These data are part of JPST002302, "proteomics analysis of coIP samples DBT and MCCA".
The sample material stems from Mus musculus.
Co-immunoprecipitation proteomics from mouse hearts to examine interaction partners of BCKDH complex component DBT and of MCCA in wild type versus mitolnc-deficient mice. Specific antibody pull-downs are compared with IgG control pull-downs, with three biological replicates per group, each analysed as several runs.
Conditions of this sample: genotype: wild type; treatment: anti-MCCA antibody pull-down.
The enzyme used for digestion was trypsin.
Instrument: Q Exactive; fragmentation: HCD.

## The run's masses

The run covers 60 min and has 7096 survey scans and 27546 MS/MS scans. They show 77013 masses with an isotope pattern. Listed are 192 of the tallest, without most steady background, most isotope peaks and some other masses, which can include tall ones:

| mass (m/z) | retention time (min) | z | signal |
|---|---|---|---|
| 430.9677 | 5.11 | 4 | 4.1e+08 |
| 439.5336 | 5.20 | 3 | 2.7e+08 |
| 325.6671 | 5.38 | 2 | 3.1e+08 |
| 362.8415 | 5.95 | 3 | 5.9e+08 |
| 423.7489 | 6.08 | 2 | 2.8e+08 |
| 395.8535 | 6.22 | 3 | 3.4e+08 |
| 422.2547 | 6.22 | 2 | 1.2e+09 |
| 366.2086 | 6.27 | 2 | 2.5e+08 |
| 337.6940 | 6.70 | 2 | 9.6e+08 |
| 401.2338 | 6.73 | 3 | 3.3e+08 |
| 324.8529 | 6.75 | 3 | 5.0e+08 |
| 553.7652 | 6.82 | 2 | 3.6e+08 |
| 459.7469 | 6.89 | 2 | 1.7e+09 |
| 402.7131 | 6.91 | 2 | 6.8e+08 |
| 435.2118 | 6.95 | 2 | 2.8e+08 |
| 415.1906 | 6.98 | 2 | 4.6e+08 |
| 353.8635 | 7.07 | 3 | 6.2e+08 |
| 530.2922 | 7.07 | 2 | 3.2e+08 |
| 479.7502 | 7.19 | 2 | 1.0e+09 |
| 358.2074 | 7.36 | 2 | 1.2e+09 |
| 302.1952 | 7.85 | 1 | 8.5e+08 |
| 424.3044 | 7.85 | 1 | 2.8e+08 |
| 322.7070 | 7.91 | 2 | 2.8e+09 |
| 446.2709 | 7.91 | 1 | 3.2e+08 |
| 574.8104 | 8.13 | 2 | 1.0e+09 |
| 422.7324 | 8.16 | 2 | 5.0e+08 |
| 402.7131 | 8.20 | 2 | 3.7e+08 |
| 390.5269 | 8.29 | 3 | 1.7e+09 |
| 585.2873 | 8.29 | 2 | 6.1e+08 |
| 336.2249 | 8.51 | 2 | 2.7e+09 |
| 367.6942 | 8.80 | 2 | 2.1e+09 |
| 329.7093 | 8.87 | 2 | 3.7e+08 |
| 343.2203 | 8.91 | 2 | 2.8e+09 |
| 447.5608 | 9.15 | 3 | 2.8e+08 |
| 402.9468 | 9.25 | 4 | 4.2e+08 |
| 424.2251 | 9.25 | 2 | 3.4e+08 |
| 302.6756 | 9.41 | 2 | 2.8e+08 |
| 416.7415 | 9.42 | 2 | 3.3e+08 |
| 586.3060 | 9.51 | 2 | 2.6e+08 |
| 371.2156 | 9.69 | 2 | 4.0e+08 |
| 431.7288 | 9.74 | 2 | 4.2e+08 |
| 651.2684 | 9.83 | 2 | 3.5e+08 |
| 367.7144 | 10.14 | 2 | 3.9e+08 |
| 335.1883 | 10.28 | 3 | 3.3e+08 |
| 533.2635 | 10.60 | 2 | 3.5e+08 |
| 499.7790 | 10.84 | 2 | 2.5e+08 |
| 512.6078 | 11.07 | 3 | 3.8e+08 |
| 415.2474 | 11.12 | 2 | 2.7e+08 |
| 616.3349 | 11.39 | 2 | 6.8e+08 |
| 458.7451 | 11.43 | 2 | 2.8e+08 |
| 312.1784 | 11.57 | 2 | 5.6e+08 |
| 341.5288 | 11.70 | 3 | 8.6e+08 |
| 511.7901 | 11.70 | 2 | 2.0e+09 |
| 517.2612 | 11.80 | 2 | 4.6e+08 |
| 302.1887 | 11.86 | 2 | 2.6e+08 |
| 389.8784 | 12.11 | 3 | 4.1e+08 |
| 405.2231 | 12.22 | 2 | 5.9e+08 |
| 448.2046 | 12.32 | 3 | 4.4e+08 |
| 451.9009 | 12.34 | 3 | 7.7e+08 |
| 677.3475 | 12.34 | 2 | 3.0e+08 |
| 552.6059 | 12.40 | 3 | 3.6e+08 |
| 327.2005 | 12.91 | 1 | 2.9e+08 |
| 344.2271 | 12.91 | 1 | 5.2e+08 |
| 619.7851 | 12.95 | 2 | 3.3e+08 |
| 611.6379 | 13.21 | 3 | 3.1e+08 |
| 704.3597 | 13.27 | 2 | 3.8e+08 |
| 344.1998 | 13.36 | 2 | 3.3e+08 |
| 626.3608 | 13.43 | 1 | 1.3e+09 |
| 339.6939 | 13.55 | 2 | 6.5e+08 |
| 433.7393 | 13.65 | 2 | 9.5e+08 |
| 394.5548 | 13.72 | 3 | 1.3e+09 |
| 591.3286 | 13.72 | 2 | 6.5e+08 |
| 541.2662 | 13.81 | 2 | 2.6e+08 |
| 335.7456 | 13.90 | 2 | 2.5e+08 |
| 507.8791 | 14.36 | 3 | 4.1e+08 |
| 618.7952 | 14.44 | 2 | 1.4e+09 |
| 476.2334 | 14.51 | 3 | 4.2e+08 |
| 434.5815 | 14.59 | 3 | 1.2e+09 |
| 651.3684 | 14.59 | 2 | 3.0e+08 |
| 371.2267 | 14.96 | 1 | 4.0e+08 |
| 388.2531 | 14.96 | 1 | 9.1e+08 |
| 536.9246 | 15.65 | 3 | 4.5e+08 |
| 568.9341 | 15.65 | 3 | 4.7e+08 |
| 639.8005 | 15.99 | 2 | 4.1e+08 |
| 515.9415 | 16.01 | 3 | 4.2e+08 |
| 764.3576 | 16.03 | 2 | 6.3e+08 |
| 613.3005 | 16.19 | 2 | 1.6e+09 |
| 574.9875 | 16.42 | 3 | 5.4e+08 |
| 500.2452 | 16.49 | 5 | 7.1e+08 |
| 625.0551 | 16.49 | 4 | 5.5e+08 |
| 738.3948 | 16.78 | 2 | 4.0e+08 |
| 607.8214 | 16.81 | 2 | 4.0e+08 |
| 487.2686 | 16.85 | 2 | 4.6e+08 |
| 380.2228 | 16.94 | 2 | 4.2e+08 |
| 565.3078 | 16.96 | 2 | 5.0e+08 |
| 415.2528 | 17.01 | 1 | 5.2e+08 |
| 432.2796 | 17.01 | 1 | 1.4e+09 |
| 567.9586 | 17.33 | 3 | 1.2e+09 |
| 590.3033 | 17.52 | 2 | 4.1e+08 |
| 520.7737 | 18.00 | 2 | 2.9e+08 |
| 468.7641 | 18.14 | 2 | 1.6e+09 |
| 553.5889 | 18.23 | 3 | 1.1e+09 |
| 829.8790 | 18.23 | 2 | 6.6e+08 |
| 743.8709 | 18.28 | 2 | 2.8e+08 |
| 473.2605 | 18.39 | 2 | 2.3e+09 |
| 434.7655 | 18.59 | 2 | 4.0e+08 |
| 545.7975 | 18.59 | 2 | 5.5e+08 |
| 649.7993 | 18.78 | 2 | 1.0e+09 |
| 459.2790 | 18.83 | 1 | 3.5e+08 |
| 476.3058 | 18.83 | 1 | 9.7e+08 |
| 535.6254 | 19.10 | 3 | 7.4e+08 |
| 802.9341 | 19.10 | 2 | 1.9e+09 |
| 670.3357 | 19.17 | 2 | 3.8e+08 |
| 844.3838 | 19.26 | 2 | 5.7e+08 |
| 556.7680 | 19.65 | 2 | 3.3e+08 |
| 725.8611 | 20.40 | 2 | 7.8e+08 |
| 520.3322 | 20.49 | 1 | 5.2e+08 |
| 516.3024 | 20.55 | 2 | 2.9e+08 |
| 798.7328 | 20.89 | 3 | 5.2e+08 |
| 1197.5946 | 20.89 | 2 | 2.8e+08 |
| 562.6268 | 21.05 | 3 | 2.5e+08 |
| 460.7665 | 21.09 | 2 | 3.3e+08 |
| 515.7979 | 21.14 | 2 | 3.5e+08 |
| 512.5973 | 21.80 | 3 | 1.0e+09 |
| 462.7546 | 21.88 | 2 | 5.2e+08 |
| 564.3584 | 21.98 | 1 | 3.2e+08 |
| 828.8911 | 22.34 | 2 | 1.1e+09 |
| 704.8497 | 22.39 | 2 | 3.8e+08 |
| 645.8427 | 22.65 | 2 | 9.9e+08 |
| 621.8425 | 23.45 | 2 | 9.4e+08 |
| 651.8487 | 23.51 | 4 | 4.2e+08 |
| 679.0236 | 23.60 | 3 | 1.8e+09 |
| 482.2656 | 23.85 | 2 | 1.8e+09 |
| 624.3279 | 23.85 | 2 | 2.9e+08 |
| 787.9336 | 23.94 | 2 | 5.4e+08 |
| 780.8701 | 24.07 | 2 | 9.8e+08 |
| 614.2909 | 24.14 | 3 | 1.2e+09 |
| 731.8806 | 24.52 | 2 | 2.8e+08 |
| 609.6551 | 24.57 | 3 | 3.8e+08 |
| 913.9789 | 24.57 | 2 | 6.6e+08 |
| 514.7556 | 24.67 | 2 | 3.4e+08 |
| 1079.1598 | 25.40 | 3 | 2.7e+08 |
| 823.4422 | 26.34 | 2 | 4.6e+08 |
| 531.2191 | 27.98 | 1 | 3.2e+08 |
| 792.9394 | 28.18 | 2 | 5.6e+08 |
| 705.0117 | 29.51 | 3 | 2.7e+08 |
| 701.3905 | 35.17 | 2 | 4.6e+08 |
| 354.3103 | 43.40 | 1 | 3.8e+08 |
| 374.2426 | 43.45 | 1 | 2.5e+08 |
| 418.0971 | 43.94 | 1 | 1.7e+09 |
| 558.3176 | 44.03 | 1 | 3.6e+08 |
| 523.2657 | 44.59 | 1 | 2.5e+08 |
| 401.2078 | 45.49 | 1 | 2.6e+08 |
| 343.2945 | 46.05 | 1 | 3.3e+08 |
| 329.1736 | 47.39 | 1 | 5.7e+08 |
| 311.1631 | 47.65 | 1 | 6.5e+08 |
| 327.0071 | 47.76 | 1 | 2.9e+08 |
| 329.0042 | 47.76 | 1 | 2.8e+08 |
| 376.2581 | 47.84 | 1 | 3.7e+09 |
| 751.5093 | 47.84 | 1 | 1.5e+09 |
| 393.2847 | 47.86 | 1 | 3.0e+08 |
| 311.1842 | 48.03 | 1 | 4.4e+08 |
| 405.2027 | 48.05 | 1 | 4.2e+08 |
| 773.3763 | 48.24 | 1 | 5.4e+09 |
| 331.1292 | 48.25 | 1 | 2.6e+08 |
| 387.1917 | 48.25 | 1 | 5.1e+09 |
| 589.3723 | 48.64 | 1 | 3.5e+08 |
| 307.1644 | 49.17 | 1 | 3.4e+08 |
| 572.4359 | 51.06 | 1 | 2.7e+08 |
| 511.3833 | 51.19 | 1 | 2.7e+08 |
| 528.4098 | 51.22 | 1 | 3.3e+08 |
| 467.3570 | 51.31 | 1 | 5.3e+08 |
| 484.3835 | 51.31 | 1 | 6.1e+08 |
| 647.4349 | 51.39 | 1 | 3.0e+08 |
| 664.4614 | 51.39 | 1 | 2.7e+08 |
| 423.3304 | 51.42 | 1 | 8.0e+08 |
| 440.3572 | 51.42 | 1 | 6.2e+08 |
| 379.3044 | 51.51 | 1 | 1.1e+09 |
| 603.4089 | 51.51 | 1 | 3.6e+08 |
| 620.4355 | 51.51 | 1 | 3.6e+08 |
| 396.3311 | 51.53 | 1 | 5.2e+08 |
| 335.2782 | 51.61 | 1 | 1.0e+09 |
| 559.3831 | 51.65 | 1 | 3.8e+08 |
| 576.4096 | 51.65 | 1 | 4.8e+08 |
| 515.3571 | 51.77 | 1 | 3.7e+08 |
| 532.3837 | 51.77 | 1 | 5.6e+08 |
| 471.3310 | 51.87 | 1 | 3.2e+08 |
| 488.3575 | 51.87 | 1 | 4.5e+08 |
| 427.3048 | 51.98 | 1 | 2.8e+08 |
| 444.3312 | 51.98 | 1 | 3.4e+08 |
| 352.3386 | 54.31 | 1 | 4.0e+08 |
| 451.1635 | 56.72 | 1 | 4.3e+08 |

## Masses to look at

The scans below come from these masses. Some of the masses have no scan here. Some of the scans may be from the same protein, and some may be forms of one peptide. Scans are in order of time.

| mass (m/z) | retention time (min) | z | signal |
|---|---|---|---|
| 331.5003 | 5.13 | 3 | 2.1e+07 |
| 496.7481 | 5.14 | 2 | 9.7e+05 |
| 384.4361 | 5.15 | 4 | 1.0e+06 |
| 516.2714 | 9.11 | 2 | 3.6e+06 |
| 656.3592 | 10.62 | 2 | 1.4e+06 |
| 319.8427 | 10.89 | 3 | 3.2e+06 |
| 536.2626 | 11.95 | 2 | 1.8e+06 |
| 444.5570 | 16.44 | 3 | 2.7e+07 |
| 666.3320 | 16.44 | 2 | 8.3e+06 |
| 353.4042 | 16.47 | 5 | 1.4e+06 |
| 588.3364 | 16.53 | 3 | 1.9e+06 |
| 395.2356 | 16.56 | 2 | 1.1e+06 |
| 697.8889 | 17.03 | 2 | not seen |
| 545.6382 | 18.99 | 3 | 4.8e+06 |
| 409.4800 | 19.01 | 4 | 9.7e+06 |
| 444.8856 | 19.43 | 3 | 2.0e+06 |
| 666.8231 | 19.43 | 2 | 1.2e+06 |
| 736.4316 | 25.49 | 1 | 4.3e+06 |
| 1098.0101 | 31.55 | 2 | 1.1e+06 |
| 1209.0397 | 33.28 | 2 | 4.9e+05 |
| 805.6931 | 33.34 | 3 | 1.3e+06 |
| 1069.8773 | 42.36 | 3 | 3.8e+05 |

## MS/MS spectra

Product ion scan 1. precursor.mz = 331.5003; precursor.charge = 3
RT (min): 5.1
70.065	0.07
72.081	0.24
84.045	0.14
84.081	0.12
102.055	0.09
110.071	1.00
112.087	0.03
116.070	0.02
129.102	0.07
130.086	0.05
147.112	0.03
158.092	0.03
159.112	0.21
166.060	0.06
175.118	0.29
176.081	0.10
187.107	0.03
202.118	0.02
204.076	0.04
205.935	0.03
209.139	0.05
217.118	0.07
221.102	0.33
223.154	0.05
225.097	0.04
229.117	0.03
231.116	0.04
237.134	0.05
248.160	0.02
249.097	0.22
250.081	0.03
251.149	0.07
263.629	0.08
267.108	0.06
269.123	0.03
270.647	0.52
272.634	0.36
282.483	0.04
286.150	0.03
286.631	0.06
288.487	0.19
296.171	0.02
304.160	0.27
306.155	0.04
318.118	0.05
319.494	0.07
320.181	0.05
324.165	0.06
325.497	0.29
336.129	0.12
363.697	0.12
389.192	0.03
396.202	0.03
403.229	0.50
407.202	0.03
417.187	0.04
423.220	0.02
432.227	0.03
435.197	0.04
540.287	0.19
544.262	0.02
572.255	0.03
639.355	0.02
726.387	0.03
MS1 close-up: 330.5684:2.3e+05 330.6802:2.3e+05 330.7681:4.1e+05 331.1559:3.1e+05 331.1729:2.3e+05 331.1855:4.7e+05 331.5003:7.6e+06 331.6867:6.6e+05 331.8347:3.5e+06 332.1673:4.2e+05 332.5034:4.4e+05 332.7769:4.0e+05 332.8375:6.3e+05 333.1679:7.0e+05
Matched peaks: H immonium at 110.071, y4++ at 270.647, y3 at 403.229, y1 at 175.118, p-H2O+++ at 325.497, y2 at 304.160, V immonium at 72.081, b2-H2O at 249.097, internal SV-CO at 159.112, y7+++ at 288.487, y4 at 540.287, E-H2O immonium at 84.045, b3-H2O at 336.129, y6++ at 363.697, a1 at 102.055, b5-H2O++ at 286.631, b2 at 267.108, internal HSV at 324.165, internal VH at 237.134, y5++ at 320.181, internal VH-CO at 209.139, internal HSV-H2O at 306.155, internal HS at 225.097, b4-H2O at 435.197, R-NH3 immonium at 112.087, y6 at 726.387, b5-H2O at 572.255, internal VE at 229.117, internal SV at 187.107, y1-NH3 at 158.092, y2-H2O at 286.150, y7++ at 432.227, y7-H2O++ at 423.220, y3++ at 202.118, y5 at 639.355
Rank 1: EHSVHVER
Confidence: confident

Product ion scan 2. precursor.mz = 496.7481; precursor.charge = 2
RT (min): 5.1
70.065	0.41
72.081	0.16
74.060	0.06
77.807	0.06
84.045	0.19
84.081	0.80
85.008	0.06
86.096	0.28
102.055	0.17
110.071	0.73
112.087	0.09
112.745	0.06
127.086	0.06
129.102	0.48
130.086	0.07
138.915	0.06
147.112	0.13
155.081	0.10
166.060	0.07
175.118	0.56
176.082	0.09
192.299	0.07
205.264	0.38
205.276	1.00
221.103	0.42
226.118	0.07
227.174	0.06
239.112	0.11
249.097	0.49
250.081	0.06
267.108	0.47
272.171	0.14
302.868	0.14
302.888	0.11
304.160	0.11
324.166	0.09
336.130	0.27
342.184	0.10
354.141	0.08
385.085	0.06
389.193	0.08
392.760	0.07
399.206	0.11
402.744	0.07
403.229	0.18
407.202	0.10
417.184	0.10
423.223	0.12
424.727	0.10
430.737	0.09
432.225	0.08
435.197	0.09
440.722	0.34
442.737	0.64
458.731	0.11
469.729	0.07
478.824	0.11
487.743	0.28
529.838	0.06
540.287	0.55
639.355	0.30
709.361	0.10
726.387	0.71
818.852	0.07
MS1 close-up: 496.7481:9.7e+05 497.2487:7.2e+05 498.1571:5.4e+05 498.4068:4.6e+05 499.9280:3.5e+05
Same neutral mass as scan 1, at another charge and at about the same time. Shared peaks include that scan's b2, y1, y2, y3, y4, y5, y6 and y7++.
Matched peaks: H immonium at 110.071, y6 at 726.387, y1 at 175.118, y4 at 540.287, b2-H2O at 249.097, b2 at 267.108, y5 at 639.355, p-H2O++ at 487.743, b3-H2O at 336.130, E-H2O immonium at 84.045, y3 at 403.229, a1 at 102.055, V immonium at 72.081, y7-H2O++ at 423.223, y2 at 304.160, a2 at 239.112, y6-NH3 at 709.361, R-NH3 immonium at 112.087, b4-H2O at 435.197, internal HSV at 324.166, y7++ at 432.225, b3 at 354.141
Rank 1: EHSVHVER
Confidence: confident

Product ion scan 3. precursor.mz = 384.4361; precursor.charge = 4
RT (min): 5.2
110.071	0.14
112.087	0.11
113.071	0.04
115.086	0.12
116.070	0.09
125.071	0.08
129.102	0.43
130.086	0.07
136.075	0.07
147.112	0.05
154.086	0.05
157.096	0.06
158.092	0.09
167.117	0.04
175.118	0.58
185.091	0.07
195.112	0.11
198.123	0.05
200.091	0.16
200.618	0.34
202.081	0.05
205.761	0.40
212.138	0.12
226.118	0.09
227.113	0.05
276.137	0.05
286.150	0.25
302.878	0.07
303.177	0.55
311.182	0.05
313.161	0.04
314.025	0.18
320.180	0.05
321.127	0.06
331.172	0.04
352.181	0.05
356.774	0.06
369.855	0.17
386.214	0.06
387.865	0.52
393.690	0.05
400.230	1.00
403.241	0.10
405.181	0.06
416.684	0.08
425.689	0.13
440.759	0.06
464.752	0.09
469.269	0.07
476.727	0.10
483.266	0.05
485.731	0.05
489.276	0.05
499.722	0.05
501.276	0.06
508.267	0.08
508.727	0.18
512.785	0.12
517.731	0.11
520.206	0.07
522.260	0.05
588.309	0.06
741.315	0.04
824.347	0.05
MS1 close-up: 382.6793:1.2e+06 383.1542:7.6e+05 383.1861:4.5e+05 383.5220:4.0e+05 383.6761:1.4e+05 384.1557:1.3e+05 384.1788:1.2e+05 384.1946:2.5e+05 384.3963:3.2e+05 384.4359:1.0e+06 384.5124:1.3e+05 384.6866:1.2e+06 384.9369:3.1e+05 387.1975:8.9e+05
Matched peaks: y3 at 400.230, y1 at 175.118, y2 at 303.177, y3++ at 200.618, y2-NH3 at 286.150, b9-H2O++ at 508.727, b7++ at 425.689, b2-CH4SO at 212.138, b9++ at 517.731, R-NH3 immonium at 112.087, y1-NH3 at 158.092, internal PQ at 226.118, y8++ at 464.752, b7-H2O++ at 416.684, y9++ at 508.267, b4 at 520.206, internal PS at 185.091, y4 at 501.276, b3 at 405.181, internal PS-CO at 157.096, y5 at 588.309, b2 at 276.137, internal PQ-CO at 198.123, y4-H2O at 483.266, internal SSR-H2O at 313.161, internal SSR at 331.172
Rank 1: KM[Oxidation]EDSSRPSTPQR
Confidence: confident

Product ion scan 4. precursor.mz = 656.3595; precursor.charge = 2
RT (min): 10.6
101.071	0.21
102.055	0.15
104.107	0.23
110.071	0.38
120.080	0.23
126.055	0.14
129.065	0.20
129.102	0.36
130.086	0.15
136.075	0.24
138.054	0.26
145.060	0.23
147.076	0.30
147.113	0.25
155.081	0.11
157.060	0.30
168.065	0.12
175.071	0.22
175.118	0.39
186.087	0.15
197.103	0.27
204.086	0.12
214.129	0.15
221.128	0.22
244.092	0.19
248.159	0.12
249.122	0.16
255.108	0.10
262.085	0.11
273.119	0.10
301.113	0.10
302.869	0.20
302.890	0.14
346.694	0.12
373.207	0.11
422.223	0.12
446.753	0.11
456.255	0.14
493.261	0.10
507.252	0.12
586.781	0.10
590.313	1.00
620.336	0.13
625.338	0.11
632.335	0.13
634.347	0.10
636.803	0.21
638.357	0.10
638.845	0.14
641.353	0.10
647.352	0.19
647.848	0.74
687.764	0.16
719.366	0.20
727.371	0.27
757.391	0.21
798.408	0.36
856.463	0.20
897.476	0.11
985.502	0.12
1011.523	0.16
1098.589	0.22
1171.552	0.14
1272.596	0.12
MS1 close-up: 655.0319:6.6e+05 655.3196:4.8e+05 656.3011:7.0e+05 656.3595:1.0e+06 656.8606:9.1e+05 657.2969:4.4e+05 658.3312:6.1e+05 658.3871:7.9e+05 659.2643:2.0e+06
Matched peaks: p-NH3++ at 647.848, y1 at 175.118, H immonium at 110.071, b2-NH3 at 197.103, y10 at 1098.589, y7 at 757.391, y8 at 856.463, p-H2O++ at 647.352, b2 at 214.129, E immonium at 102.055, b4 at 456.255, y6 at 620.336, y9 at 985.502, y5 at 507.252, b6++ at 346.694, b8++ at 446.753, y9++ at 493.261
Rank 1: GRLEVHLSSGTR
Confidence: confident

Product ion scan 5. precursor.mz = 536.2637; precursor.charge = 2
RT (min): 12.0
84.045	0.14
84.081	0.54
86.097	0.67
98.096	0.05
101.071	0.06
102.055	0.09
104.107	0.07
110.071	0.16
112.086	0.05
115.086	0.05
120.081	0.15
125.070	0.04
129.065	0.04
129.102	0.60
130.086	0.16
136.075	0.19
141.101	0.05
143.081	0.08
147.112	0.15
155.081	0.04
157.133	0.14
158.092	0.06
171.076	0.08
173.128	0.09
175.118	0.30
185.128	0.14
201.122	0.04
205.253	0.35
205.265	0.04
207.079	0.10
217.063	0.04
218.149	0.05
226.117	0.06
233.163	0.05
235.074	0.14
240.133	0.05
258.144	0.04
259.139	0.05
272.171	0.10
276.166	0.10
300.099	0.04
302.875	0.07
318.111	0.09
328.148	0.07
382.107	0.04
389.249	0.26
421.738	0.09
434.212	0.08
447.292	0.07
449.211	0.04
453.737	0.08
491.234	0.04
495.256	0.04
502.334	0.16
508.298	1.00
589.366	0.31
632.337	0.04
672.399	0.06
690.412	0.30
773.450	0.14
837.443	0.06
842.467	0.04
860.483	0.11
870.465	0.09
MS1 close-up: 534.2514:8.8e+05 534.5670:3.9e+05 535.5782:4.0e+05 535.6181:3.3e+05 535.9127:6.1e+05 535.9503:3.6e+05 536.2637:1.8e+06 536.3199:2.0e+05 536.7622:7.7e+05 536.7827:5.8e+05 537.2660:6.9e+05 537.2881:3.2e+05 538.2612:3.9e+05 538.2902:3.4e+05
Matched peaks: L/I immonium at 86.097, y5 at 589.366, y1 at 175.118, y6 at 690.412, y3 at 389.249, y4 at 502.334, y7-CH4SO at 773.450, b2 at 235.074, y8-CH4SO at 860.483, a2 at 207.079, y2 at 276.166, b3-CH4SO at 318.111, y8-H2O++ at 453.737, b2-CH4SO at 171.076, y7 at 837.443, y6-H2O at 672.399, y1-NH3 at 158.092, R-NH3 immonium at 112.086, y2-NH3 at 259.139, b2-H2O at 217.063, b3 at 382.107
Rank 1: M[Oxidation]SM[Oxidation]TSILTR
Confidence: confident

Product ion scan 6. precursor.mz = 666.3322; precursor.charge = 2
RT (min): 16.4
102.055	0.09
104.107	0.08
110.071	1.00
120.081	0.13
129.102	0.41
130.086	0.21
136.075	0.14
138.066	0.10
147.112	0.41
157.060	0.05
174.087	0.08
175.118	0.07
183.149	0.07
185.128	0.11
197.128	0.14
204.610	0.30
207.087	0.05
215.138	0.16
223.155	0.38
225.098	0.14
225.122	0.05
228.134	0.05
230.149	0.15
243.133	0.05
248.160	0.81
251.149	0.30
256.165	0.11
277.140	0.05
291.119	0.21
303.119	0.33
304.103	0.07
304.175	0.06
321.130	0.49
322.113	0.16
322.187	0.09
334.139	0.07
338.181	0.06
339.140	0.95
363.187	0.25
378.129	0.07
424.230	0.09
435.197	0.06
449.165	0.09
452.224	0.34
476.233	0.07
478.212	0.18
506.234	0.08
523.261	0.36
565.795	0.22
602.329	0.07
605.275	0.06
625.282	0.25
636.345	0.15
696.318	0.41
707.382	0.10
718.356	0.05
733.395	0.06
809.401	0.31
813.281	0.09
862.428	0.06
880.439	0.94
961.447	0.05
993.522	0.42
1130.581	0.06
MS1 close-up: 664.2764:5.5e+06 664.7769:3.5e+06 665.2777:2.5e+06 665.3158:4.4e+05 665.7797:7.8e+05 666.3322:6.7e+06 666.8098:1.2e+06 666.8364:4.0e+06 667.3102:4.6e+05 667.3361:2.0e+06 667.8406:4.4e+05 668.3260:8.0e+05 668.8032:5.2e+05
Matched peaks: H immonium at 110.071, b3 at 339.140, y8 at 880.439, y2 at 248.160, b3-H2O at 321.130, y9 at 993.522, y6 at 696.318, y1 at 147.112, y1-H2O at 129.102, internal HI-CO at 223.155, b5 at 523.261, b4 at 452.224, y7 at 809.401, internal HI at 251.149, y5 at 625.282, y3 at 363.187, y10++ at 565.795, y1-NH3 at 130.086, y4 at 478.212, b3-NH3 at 322.113, y2-H2O at 230.149, b6 at 636.345, internal SH at 225.098, F immonium at 120.081, internal AIA at 256.165, internal IA at 185.128, b7 at 707.382, internal AFDD at 449.165, internal HIA at 322.187, a4 at 424.230, b5-NH3 at 506.234, a2 at 174.087, internal FDD at 378.129, b9-H2O++ at 476.233, internal AFD at 334.139, b4-NH3 at 435.197, y10 at 1130.581, internal SHI at 338.181, y8-H2O at 862.428, internal SH-H2O at 207.087
Rank 1: NSHIAIAFDDTK
Confidence: confident

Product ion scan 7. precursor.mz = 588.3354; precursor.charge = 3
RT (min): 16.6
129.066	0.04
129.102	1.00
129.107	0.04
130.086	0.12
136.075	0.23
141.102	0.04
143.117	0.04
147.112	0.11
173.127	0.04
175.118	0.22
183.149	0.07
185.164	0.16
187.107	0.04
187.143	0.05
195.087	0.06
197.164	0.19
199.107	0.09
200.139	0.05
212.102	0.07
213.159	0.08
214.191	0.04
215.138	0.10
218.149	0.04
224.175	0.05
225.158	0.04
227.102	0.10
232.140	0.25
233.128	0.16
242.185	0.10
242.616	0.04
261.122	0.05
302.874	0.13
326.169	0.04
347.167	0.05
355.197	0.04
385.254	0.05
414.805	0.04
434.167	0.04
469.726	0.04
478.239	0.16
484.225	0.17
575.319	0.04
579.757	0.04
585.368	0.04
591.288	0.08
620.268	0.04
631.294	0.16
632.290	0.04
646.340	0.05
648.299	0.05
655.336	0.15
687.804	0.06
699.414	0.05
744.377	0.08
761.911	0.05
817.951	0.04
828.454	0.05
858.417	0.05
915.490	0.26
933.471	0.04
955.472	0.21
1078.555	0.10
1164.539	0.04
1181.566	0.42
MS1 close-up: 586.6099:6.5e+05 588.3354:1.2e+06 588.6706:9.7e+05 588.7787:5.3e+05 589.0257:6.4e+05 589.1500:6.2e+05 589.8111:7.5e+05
Matched peaks: y10 at 1181.566, y2 at 232.140, y1 at 175.118, y8 at 955.472, y4 at 484.225, y8++ at 478.239, y5 at 631.294, y11++ at 655.336, b2 at 242.185, y10++ at 591.288, y6 at 744.377, b2-H2O at 224.175, y7 at 858.417, y3 at 347.167, y8-NH3++ at 469.726, y10-NH3 at 1164.539, y14++ at 817.951, a2 at 214.191, b2-NH3 at 225.158, internal KPE at 355.197, y4++ at 242.616
Rank 1: KIVIKPEPNLFHDGR
Confidence: confident

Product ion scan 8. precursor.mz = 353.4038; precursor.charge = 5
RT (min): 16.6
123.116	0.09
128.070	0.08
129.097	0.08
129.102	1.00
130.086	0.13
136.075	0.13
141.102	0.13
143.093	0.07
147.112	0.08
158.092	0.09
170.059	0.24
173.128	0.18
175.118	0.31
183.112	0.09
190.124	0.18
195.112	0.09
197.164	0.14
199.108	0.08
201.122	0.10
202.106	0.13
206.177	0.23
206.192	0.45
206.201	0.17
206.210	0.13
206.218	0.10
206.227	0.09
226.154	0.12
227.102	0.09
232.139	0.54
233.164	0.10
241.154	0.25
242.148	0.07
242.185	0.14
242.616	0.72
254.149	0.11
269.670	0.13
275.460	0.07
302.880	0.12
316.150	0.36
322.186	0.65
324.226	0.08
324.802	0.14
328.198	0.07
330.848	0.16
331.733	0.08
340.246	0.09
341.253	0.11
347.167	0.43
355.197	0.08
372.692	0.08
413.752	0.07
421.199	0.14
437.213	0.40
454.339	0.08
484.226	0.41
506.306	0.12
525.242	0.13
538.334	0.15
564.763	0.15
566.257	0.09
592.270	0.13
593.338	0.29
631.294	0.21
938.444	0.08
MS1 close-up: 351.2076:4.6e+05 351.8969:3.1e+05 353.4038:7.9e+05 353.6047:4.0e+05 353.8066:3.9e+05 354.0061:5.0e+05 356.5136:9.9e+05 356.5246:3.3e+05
Same neutral mass as scan 7, at another charge and at about the same time. Recurring here: that scan's b2, y1, y2, y3, y4, y4++ and y5.
Matched peaks: y4++ at 242.616, y2 at 232.139, y3 at 347.167, y4 at 484.226, y5++ at 316.150, y1 at 175.118, y5 at 631.294, b2 at 242.185, y7-NH3++ at 421.199, b3 at 341.253, b6++ at 340.246, y1-NH3 at 158.092, y8-NH3 at 938.444, b3-NH3 at 324.226, b6-NH3++ at 331.733, y6++ at 372.692, b4 at 454.339, internal KPE at 355.197
Rank 1: KIVIKPEPNLFHDGR
Confidence: confident

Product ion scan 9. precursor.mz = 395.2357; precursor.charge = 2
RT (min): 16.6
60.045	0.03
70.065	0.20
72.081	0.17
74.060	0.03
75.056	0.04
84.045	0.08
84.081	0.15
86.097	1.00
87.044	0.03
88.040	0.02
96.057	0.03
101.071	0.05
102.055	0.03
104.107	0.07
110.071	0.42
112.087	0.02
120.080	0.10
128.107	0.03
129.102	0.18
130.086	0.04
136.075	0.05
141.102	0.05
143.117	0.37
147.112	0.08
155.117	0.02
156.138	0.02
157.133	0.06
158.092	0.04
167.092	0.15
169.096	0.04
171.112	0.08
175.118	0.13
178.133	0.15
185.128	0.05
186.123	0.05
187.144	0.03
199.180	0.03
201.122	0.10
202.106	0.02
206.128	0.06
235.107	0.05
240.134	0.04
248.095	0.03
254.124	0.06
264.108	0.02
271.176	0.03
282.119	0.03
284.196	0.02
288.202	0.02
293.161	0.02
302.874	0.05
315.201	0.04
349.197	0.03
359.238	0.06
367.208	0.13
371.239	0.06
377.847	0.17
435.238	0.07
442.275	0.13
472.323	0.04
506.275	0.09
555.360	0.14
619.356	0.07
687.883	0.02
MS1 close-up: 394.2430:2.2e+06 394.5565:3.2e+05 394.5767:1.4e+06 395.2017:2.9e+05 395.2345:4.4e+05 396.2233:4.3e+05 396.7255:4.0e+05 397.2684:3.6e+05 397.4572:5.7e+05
Matched peaks: L/I immonium at 86.097, a2 at 143.117, y5-CH4SO at 555.360, y4-CH4SO at 442.275, y1 at 175.118, y4 at 506.275, b2 at 171.112, y3 at 435.238, y5 at 619.356, y3-CH4SO at 371.239, y1-NH3 at 158.092, b3 at 284.196, R-NH3 immonium at 112.087
Rank 1: GILAIM[Oxidation]R
Confidence: probable

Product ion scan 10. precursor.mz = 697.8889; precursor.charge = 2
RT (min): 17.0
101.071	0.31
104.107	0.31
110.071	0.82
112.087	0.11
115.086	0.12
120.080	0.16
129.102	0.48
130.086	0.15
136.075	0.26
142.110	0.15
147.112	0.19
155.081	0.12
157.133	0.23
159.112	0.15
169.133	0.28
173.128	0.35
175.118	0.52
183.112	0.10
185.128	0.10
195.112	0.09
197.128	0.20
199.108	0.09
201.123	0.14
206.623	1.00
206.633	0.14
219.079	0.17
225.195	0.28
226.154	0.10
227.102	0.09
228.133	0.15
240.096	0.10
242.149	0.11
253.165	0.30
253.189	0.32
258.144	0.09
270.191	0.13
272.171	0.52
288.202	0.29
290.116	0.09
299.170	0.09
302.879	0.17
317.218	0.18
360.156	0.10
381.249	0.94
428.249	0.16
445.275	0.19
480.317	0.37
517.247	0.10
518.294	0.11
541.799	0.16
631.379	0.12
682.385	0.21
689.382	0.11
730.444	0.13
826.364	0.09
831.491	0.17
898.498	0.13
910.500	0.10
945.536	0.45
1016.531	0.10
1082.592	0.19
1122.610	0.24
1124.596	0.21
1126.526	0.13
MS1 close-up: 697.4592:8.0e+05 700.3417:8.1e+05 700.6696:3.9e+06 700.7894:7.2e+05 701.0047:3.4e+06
Matched peaks: H immonium at 110.071, y1 at 175.118, y8 at 945.536, Q immonium at 101.071, y2 at 288.202, a2 at 157.133, y9 at 1082.592, y7 at 831.491, y9++ at 541.799, internal NTVL at 428.249, y2-H2O at 270.191, y6 at 730.444, y5 at 631.379, y4 at 518.294, R-NH3 immonium at 112.087, p-NH3++ at 689.382, b2 at 185.128
Rank 1: ALQHNTVLTELR
Confidence: confident

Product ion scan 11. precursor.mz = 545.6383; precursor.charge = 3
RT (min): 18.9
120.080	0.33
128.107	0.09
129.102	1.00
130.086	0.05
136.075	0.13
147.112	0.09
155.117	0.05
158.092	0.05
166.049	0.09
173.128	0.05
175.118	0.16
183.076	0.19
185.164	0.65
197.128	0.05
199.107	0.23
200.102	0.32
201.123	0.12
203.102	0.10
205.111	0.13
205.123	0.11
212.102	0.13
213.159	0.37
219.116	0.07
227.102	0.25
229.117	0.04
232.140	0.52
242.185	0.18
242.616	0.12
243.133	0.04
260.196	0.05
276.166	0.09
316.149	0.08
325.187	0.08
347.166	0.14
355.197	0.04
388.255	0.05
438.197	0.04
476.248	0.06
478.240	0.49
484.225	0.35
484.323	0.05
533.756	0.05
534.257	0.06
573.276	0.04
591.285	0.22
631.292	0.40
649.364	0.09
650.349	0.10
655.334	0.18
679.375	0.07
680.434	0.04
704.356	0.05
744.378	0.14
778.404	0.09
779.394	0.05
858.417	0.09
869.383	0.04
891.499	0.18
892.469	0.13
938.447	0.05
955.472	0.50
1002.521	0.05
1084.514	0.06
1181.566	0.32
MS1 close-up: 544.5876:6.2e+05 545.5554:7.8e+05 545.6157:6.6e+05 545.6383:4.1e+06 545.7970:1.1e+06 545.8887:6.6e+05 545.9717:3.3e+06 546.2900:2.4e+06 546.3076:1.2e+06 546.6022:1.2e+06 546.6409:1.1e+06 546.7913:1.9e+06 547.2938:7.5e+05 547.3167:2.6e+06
Relative to scan 8, the neutral mass is about 128.09 Da lighter. Shared peaks include scan 8's y1, y2, y3, y4, y4++, y5 and y5++. Moved by the same mass: scan 8's b3 to 213.159 (b2 here).
Matched peaks: a2 at 185.164, y2 at 232.140, y8 at 955.472, y8++ at 478.240, y5 at 631.292, b2 at 213.159, y4 at 484.225, F immonium at 120.080, y10 at 1181.566, internal PE at 227.102, internal PE-CO at 199.107, y10++ at 591.285, y11++ at 655.334, internal IK at 242.185, y1 at 175.118, y3 at 347.166, y6 at 744.378, internal PN at 212.102, y4++ at 242.616, y7 at 858.417, y5++ at 316.149, internal PNL at 325.187, y9 at 1084.514, y9-H2O++ isotope at 534.257, y1-NH3 at 158.092, y8-NH3 at 938.447, y9-H2O++ at 533.756, b6 at 680.434, internal PEPN at 438.197, internal KPE at 355.197
Rank 1: IVIKPEPNLFHDGR
Confidence: confident

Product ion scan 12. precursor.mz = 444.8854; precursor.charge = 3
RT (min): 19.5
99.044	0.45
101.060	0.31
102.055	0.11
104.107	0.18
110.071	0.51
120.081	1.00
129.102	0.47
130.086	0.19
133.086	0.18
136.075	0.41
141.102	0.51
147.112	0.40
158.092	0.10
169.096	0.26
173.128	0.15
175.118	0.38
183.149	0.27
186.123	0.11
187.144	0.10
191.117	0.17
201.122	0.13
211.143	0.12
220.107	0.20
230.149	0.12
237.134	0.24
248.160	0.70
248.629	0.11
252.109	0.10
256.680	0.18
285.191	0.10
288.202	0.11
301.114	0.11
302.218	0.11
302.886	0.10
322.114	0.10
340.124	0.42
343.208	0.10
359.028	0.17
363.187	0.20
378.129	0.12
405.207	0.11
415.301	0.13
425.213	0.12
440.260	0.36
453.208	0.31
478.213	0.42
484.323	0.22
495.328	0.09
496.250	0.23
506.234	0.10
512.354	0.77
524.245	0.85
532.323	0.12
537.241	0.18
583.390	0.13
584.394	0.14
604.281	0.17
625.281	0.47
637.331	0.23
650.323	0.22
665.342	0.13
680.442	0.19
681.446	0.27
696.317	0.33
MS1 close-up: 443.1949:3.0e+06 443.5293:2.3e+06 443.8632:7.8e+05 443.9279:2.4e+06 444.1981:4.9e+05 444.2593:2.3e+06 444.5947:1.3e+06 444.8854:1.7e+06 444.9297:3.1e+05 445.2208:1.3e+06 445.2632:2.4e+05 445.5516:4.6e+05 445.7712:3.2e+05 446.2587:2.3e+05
Compared with scan 6, the neutral mass is about 0.98 Da heavier. The peaks in common include that scan's y1, y2, y3, y4, y5 and y6. Shifted by that mass: scan 6's b3 to 340.124, b4 to 453.208, b5 to 524.245, b6 to 637.331.
Matched peaks: F immonium at 120.081, b5 at 524.245, y2 at 248.160, H immonium at 110.071, y1-H2O at 129.102, y5 at 625.281, y4 at 478.213, b3 at 340.124, y1 at 147.112, y6 at 696.317, b4 at 453.208, a5 at 496.250, b6 at 637.331, y3 at 363.187, y1-NH3 at 130.086, internal FDD at 378.129, a4 at 425.213, y2-H2O at 230.149, y7++ at 405.207, b5-H2O at 506.234, b3-H2O at 322.114
Rank 1: N[Deamidated]SHIAIAFDDTK
Confidence: confident

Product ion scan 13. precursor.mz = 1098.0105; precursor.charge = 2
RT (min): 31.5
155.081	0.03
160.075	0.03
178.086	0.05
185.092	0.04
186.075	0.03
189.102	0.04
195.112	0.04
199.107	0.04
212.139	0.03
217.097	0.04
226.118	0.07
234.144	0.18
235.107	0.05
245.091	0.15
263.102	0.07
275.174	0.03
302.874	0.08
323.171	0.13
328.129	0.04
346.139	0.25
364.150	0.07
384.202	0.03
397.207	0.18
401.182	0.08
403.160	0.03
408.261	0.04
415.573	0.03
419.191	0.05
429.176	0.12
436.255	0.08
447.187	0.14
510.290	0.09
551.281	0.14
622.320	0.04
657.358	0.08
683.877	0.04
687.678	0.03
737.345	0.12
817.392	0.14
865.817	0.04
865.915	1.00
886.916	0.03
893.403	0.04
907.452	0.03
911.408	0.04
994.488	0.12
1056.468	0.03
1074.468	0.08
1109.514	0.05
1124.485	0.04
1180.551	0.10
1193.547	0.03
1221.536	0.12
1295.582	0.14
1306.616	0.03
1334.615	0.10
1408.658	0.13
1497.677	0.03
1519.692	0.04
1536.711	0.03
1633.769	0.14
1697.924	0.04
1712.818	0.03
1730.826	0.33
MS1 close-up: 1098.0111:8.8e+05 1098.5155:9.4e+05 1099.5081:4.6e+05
Matched peaks: no assignments
Rank 1: unassigned

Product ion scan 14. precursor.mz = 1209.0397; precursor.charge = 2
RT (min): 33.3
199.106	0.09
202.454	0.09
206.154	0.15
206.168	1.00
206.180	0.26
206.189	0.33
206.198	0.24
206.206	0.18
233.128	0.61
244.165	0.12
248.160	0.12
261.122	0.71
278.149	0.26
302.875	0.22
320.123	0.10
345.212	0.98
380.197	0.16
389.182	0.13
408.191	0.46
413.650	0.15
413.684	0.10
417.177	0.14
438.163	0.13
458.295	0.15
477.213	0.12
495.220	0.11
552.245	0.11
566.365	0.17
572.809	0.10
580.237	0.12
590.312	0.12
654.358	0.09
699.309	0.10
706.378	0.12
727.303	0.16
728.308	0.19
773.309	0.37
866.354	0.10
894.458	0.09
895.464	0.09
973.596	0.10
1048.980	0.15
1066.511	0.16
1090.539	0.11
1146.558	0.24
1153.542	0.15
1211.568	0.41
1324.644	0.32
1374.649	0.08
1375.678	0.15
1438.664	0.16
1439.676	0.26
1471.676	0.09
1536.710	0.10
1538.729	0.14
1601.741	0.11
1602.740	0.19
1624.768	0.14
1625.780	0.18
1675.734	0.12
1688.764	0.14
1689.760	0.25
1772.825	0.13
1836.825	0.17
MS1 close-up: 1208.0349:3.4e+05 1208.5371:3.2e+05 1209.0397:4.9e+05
Matched peaks: y3 at 345.212, internal FPY at 408.191, internal PYFSYD at 773.309, y14 isotope at 1439.676, y16 isotope at 1689.760, y12-CH4SO at 1146.558, b6 isotope at 728.308, y15 isotope at 1602.740, y16-CH4SO isotope at 1625.780, b6 at 727.303, y14 at 1438.664, y10 at 1066.511, y4 at 458.295, y11 at 1153.542, b4 at 417.177, y16-CH4SO at 1624.768, y16 at 1688.764, a4 at 389.182, b5 at 580.237, y6 at 706.378, y2 at 248.160, internal PYFS at 495.220, a5 at 552.245, y15 at 1601.741, b3 at 320.123, a6 at 699.309, y8 isotope at 895.464, y8 at 894.458
Rank 1: N[Deamidated]GFPYFSYDLGSGDTSTM[Oxidation]IPTK picked at isotope +2
Confidence: probable

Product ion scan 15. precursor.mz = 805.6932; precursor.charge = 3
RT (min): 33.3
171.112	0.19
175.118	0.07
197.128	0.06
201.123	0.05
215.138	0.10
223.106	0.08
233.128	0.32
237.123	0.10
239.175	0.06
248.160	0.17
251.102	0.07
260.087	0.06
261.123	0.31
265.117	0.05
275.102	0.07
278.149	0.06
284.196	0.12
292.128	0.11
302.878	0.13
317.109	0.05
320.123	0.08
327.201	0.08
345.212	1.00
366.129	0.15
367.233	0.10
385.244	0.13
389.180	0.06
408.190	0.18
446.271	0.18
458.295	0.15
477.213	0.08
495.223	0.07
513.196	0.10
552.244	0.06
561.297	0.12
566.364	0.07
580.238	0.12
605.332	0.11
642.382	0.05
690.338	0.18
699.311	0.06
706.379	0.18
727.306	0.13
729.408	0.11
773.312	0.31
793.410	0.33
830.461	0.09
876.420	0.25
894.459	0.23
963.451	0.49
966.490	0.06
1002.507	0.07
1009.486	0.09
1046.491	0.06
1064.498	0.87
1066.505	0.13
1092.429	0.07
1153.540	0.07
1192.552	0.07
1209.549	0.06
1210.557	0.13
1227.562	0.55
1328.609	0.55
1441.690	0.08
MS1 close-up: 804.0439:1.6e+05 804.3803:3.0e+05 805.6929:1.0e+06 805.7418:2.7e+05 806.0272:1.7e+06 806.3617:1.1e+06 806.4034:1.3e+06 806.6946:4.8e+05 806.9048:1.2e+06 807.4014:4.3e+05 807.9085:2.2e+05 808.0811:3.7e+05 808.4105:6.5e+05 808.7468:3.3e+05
Matched peaks: y3 at 345.212, y7 at 793.410, internal PYFSYD at 773.312, y8 at 894.459, internal FPY at 408.190, y6 at 706.379, y2 at 248.160, y4 at 458.295, internal SYD at 366.129, y10 at 1066.505, y12 at 1210.557, b6 at 727.306, b5 at 580.238, a3 at 292.128, y7-CH4SO at 729.408, y5 at 605.332, internal FSYD at 513.196, y8-CH4SO at 830.461, y9 at 1009.486, y3-H2O at 327.201, b3 at 320.123, internal PYFS at 495.223, b9 at 1092.429, y10-CH4SO at 1002.507, y12-H2O at 1192.552, y11 at 1153.540, internal SGD at 260.087, a5 at 552.244, a6 at 699.311, internal GSGD at 317.109, y6-CH4SO at 642.382
Rank 1: N[Deamidated]GFPYFSYDLGSGDTSTM[Oxidation]IPTK
Confidence: probable

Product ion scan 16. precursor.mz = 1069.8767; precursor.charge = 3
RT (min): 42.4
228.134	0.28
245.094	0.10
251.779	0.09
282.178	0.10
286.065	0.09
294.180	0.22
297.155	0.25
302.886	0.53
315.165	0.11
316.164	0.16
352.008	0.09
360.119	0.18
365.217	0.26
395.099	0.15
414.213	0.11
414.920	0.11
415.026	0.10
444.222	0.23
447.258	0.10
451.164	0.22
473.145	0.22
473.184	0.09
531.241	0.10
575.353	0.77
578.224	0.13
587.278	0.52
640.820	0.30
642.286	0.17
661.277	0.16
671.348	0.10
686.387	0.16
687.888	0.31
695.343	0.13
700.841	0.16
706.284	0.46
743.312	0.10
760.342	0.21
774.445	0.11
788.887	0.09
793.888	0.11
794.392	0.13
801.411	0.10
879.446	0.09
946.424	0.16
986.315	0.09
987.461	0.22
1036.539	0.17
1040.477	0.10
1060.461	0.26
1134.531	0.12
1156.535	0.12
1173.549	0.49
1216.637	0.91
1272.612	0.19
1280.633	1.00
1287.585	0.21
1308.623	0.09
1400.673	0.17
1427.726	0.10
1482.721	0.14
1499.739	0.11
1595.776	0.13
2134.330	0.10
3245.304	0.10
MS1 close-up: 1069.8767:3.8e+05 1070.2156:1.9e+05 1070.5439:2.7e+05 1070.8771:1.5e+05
Matched peaks: y11 at 1280.633, y11-CH4SO at 1216.637, y5 at 575.353, b10 at 1173.549, internal PM[Oxidation]DFAQ at 706.284, y11++ at 640.820, b2 at 228.134, y3 at 365.217, internal AQP at 297.155, internal PAFQ at 444.222, y2 at 294.180, b9 at 987.461, b11 at 1287.585, internal PM[Oxidation]D at 360.119, b12 at 1400.673, y9 at 1036.539, y6-NH3 at 686.387, internal PAF at 316.164, internal PAFQGC[Carbamidomethyl] at 661.277, b13-NH3 at 1482.721, internal PM[Oxidation]DFA at 578.224, b13 at 1499.739, internal WNL at 414.213, y7 at 774.445, internal INS at 315.165, b6 at 671.348, internal IPA at 282.178, y14-H2O++ at 788.887
Rank 1: NIPAFQGC[Carbamidomethyl]VWNLVINSIPM[Oxidation]DFAQPIAFK picked at isotope +1
Confidence: possible
Alternatives: NIPAFQGC[Carbamidomethyl]VWNLVIN[Deamidated]SIPM[Oxidation]DFAQPIAFK [unlikely]
Either deamidation, or the instrument picked a heavier isotope.

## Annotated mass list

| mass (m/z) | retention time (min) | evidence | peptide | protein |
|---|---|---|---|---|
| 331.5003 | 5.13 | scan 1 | EHSVHVER | Lama2 |
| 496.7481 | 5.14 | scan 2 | EHSVHVER | Lama2 |
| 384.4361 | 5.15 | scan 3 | KM[Oxidation]EDSSRPSTPQR | Lmod2 |
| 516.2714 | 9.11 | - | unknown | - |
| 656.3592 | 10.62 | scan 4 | GRLEVHLSSGTR | Lama2 |
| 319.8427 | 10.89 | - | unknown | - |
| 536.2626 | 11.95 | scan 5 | M[Oxidation]SM[Oxidation]TSILTR | Lmod2 |
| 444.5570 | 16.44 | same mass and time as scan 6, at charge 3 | NSHIAIAFDDTK | Lama2 |
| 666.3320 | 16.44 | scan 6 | NSHIAIAFDDTK | Lama2 |
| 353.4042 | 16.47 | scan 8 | KIVIKPEPNLFHDGR | Lama2 |
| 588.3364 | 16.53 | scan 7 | KIVIKPEPNLFHDGR | Lama2 |
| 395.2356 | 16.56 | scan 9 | GILAIM[Oxidation]R | Lmod2 |
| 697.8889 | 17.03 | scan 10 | ALQHNTVLTELR | Lmod2 |
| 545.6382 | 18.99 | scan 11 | IVIKPEPNLFHDGR | Lama2 |
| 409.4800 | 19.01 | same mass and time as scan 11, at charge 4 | IVIKPEPNLFHDGR | Lama2 |
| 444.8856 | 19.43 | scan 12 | N[Deamidated]SHIAIAFDDTK | Lama2 |
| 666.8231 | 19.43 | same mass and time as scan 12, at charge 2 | N[Deamidated]SHIAIAFDDTK | Lama2 |
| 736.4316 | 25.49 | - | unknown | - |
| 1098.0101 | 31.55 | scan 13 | unknown | - |
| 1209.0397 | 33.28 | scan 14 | N[Deamidated]GFPYFSYDLGSGDTSTM[Oxidation]IPTK picked at isotope +2 | Lama2 |
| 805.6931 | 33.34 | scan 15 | N[Deamidated]GFPYFSYDLGSGDTSTM[Oxidation]IPTK | Lama2 |
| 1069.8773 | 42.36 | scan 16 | NIPAFQGC[Carbamidomethyl]VWNLVINSIPM[Oxidation]DFAQPIAFK picked at isotope +1 (uncertain) | Lama2 |

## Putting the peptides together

- Scans 1, 2, 4, 6, 7, 8, 11, 12, 14, 15 and 16: 7 peptides of Laminin subunit alpha-2 (Lama2, Q60675). These scans cover residues 2589-2600, 2604-2626, 2672-2699, 2767-2778 and 2816-2837 of its 3118 residues.
- Scans 3, 5, 9 and 10: 4 peptides of Leiomodin-2 (Lmod2, Q3UHZ5). These scans cover residues 291-309, 349-357 and 510-522 of its 550 residues.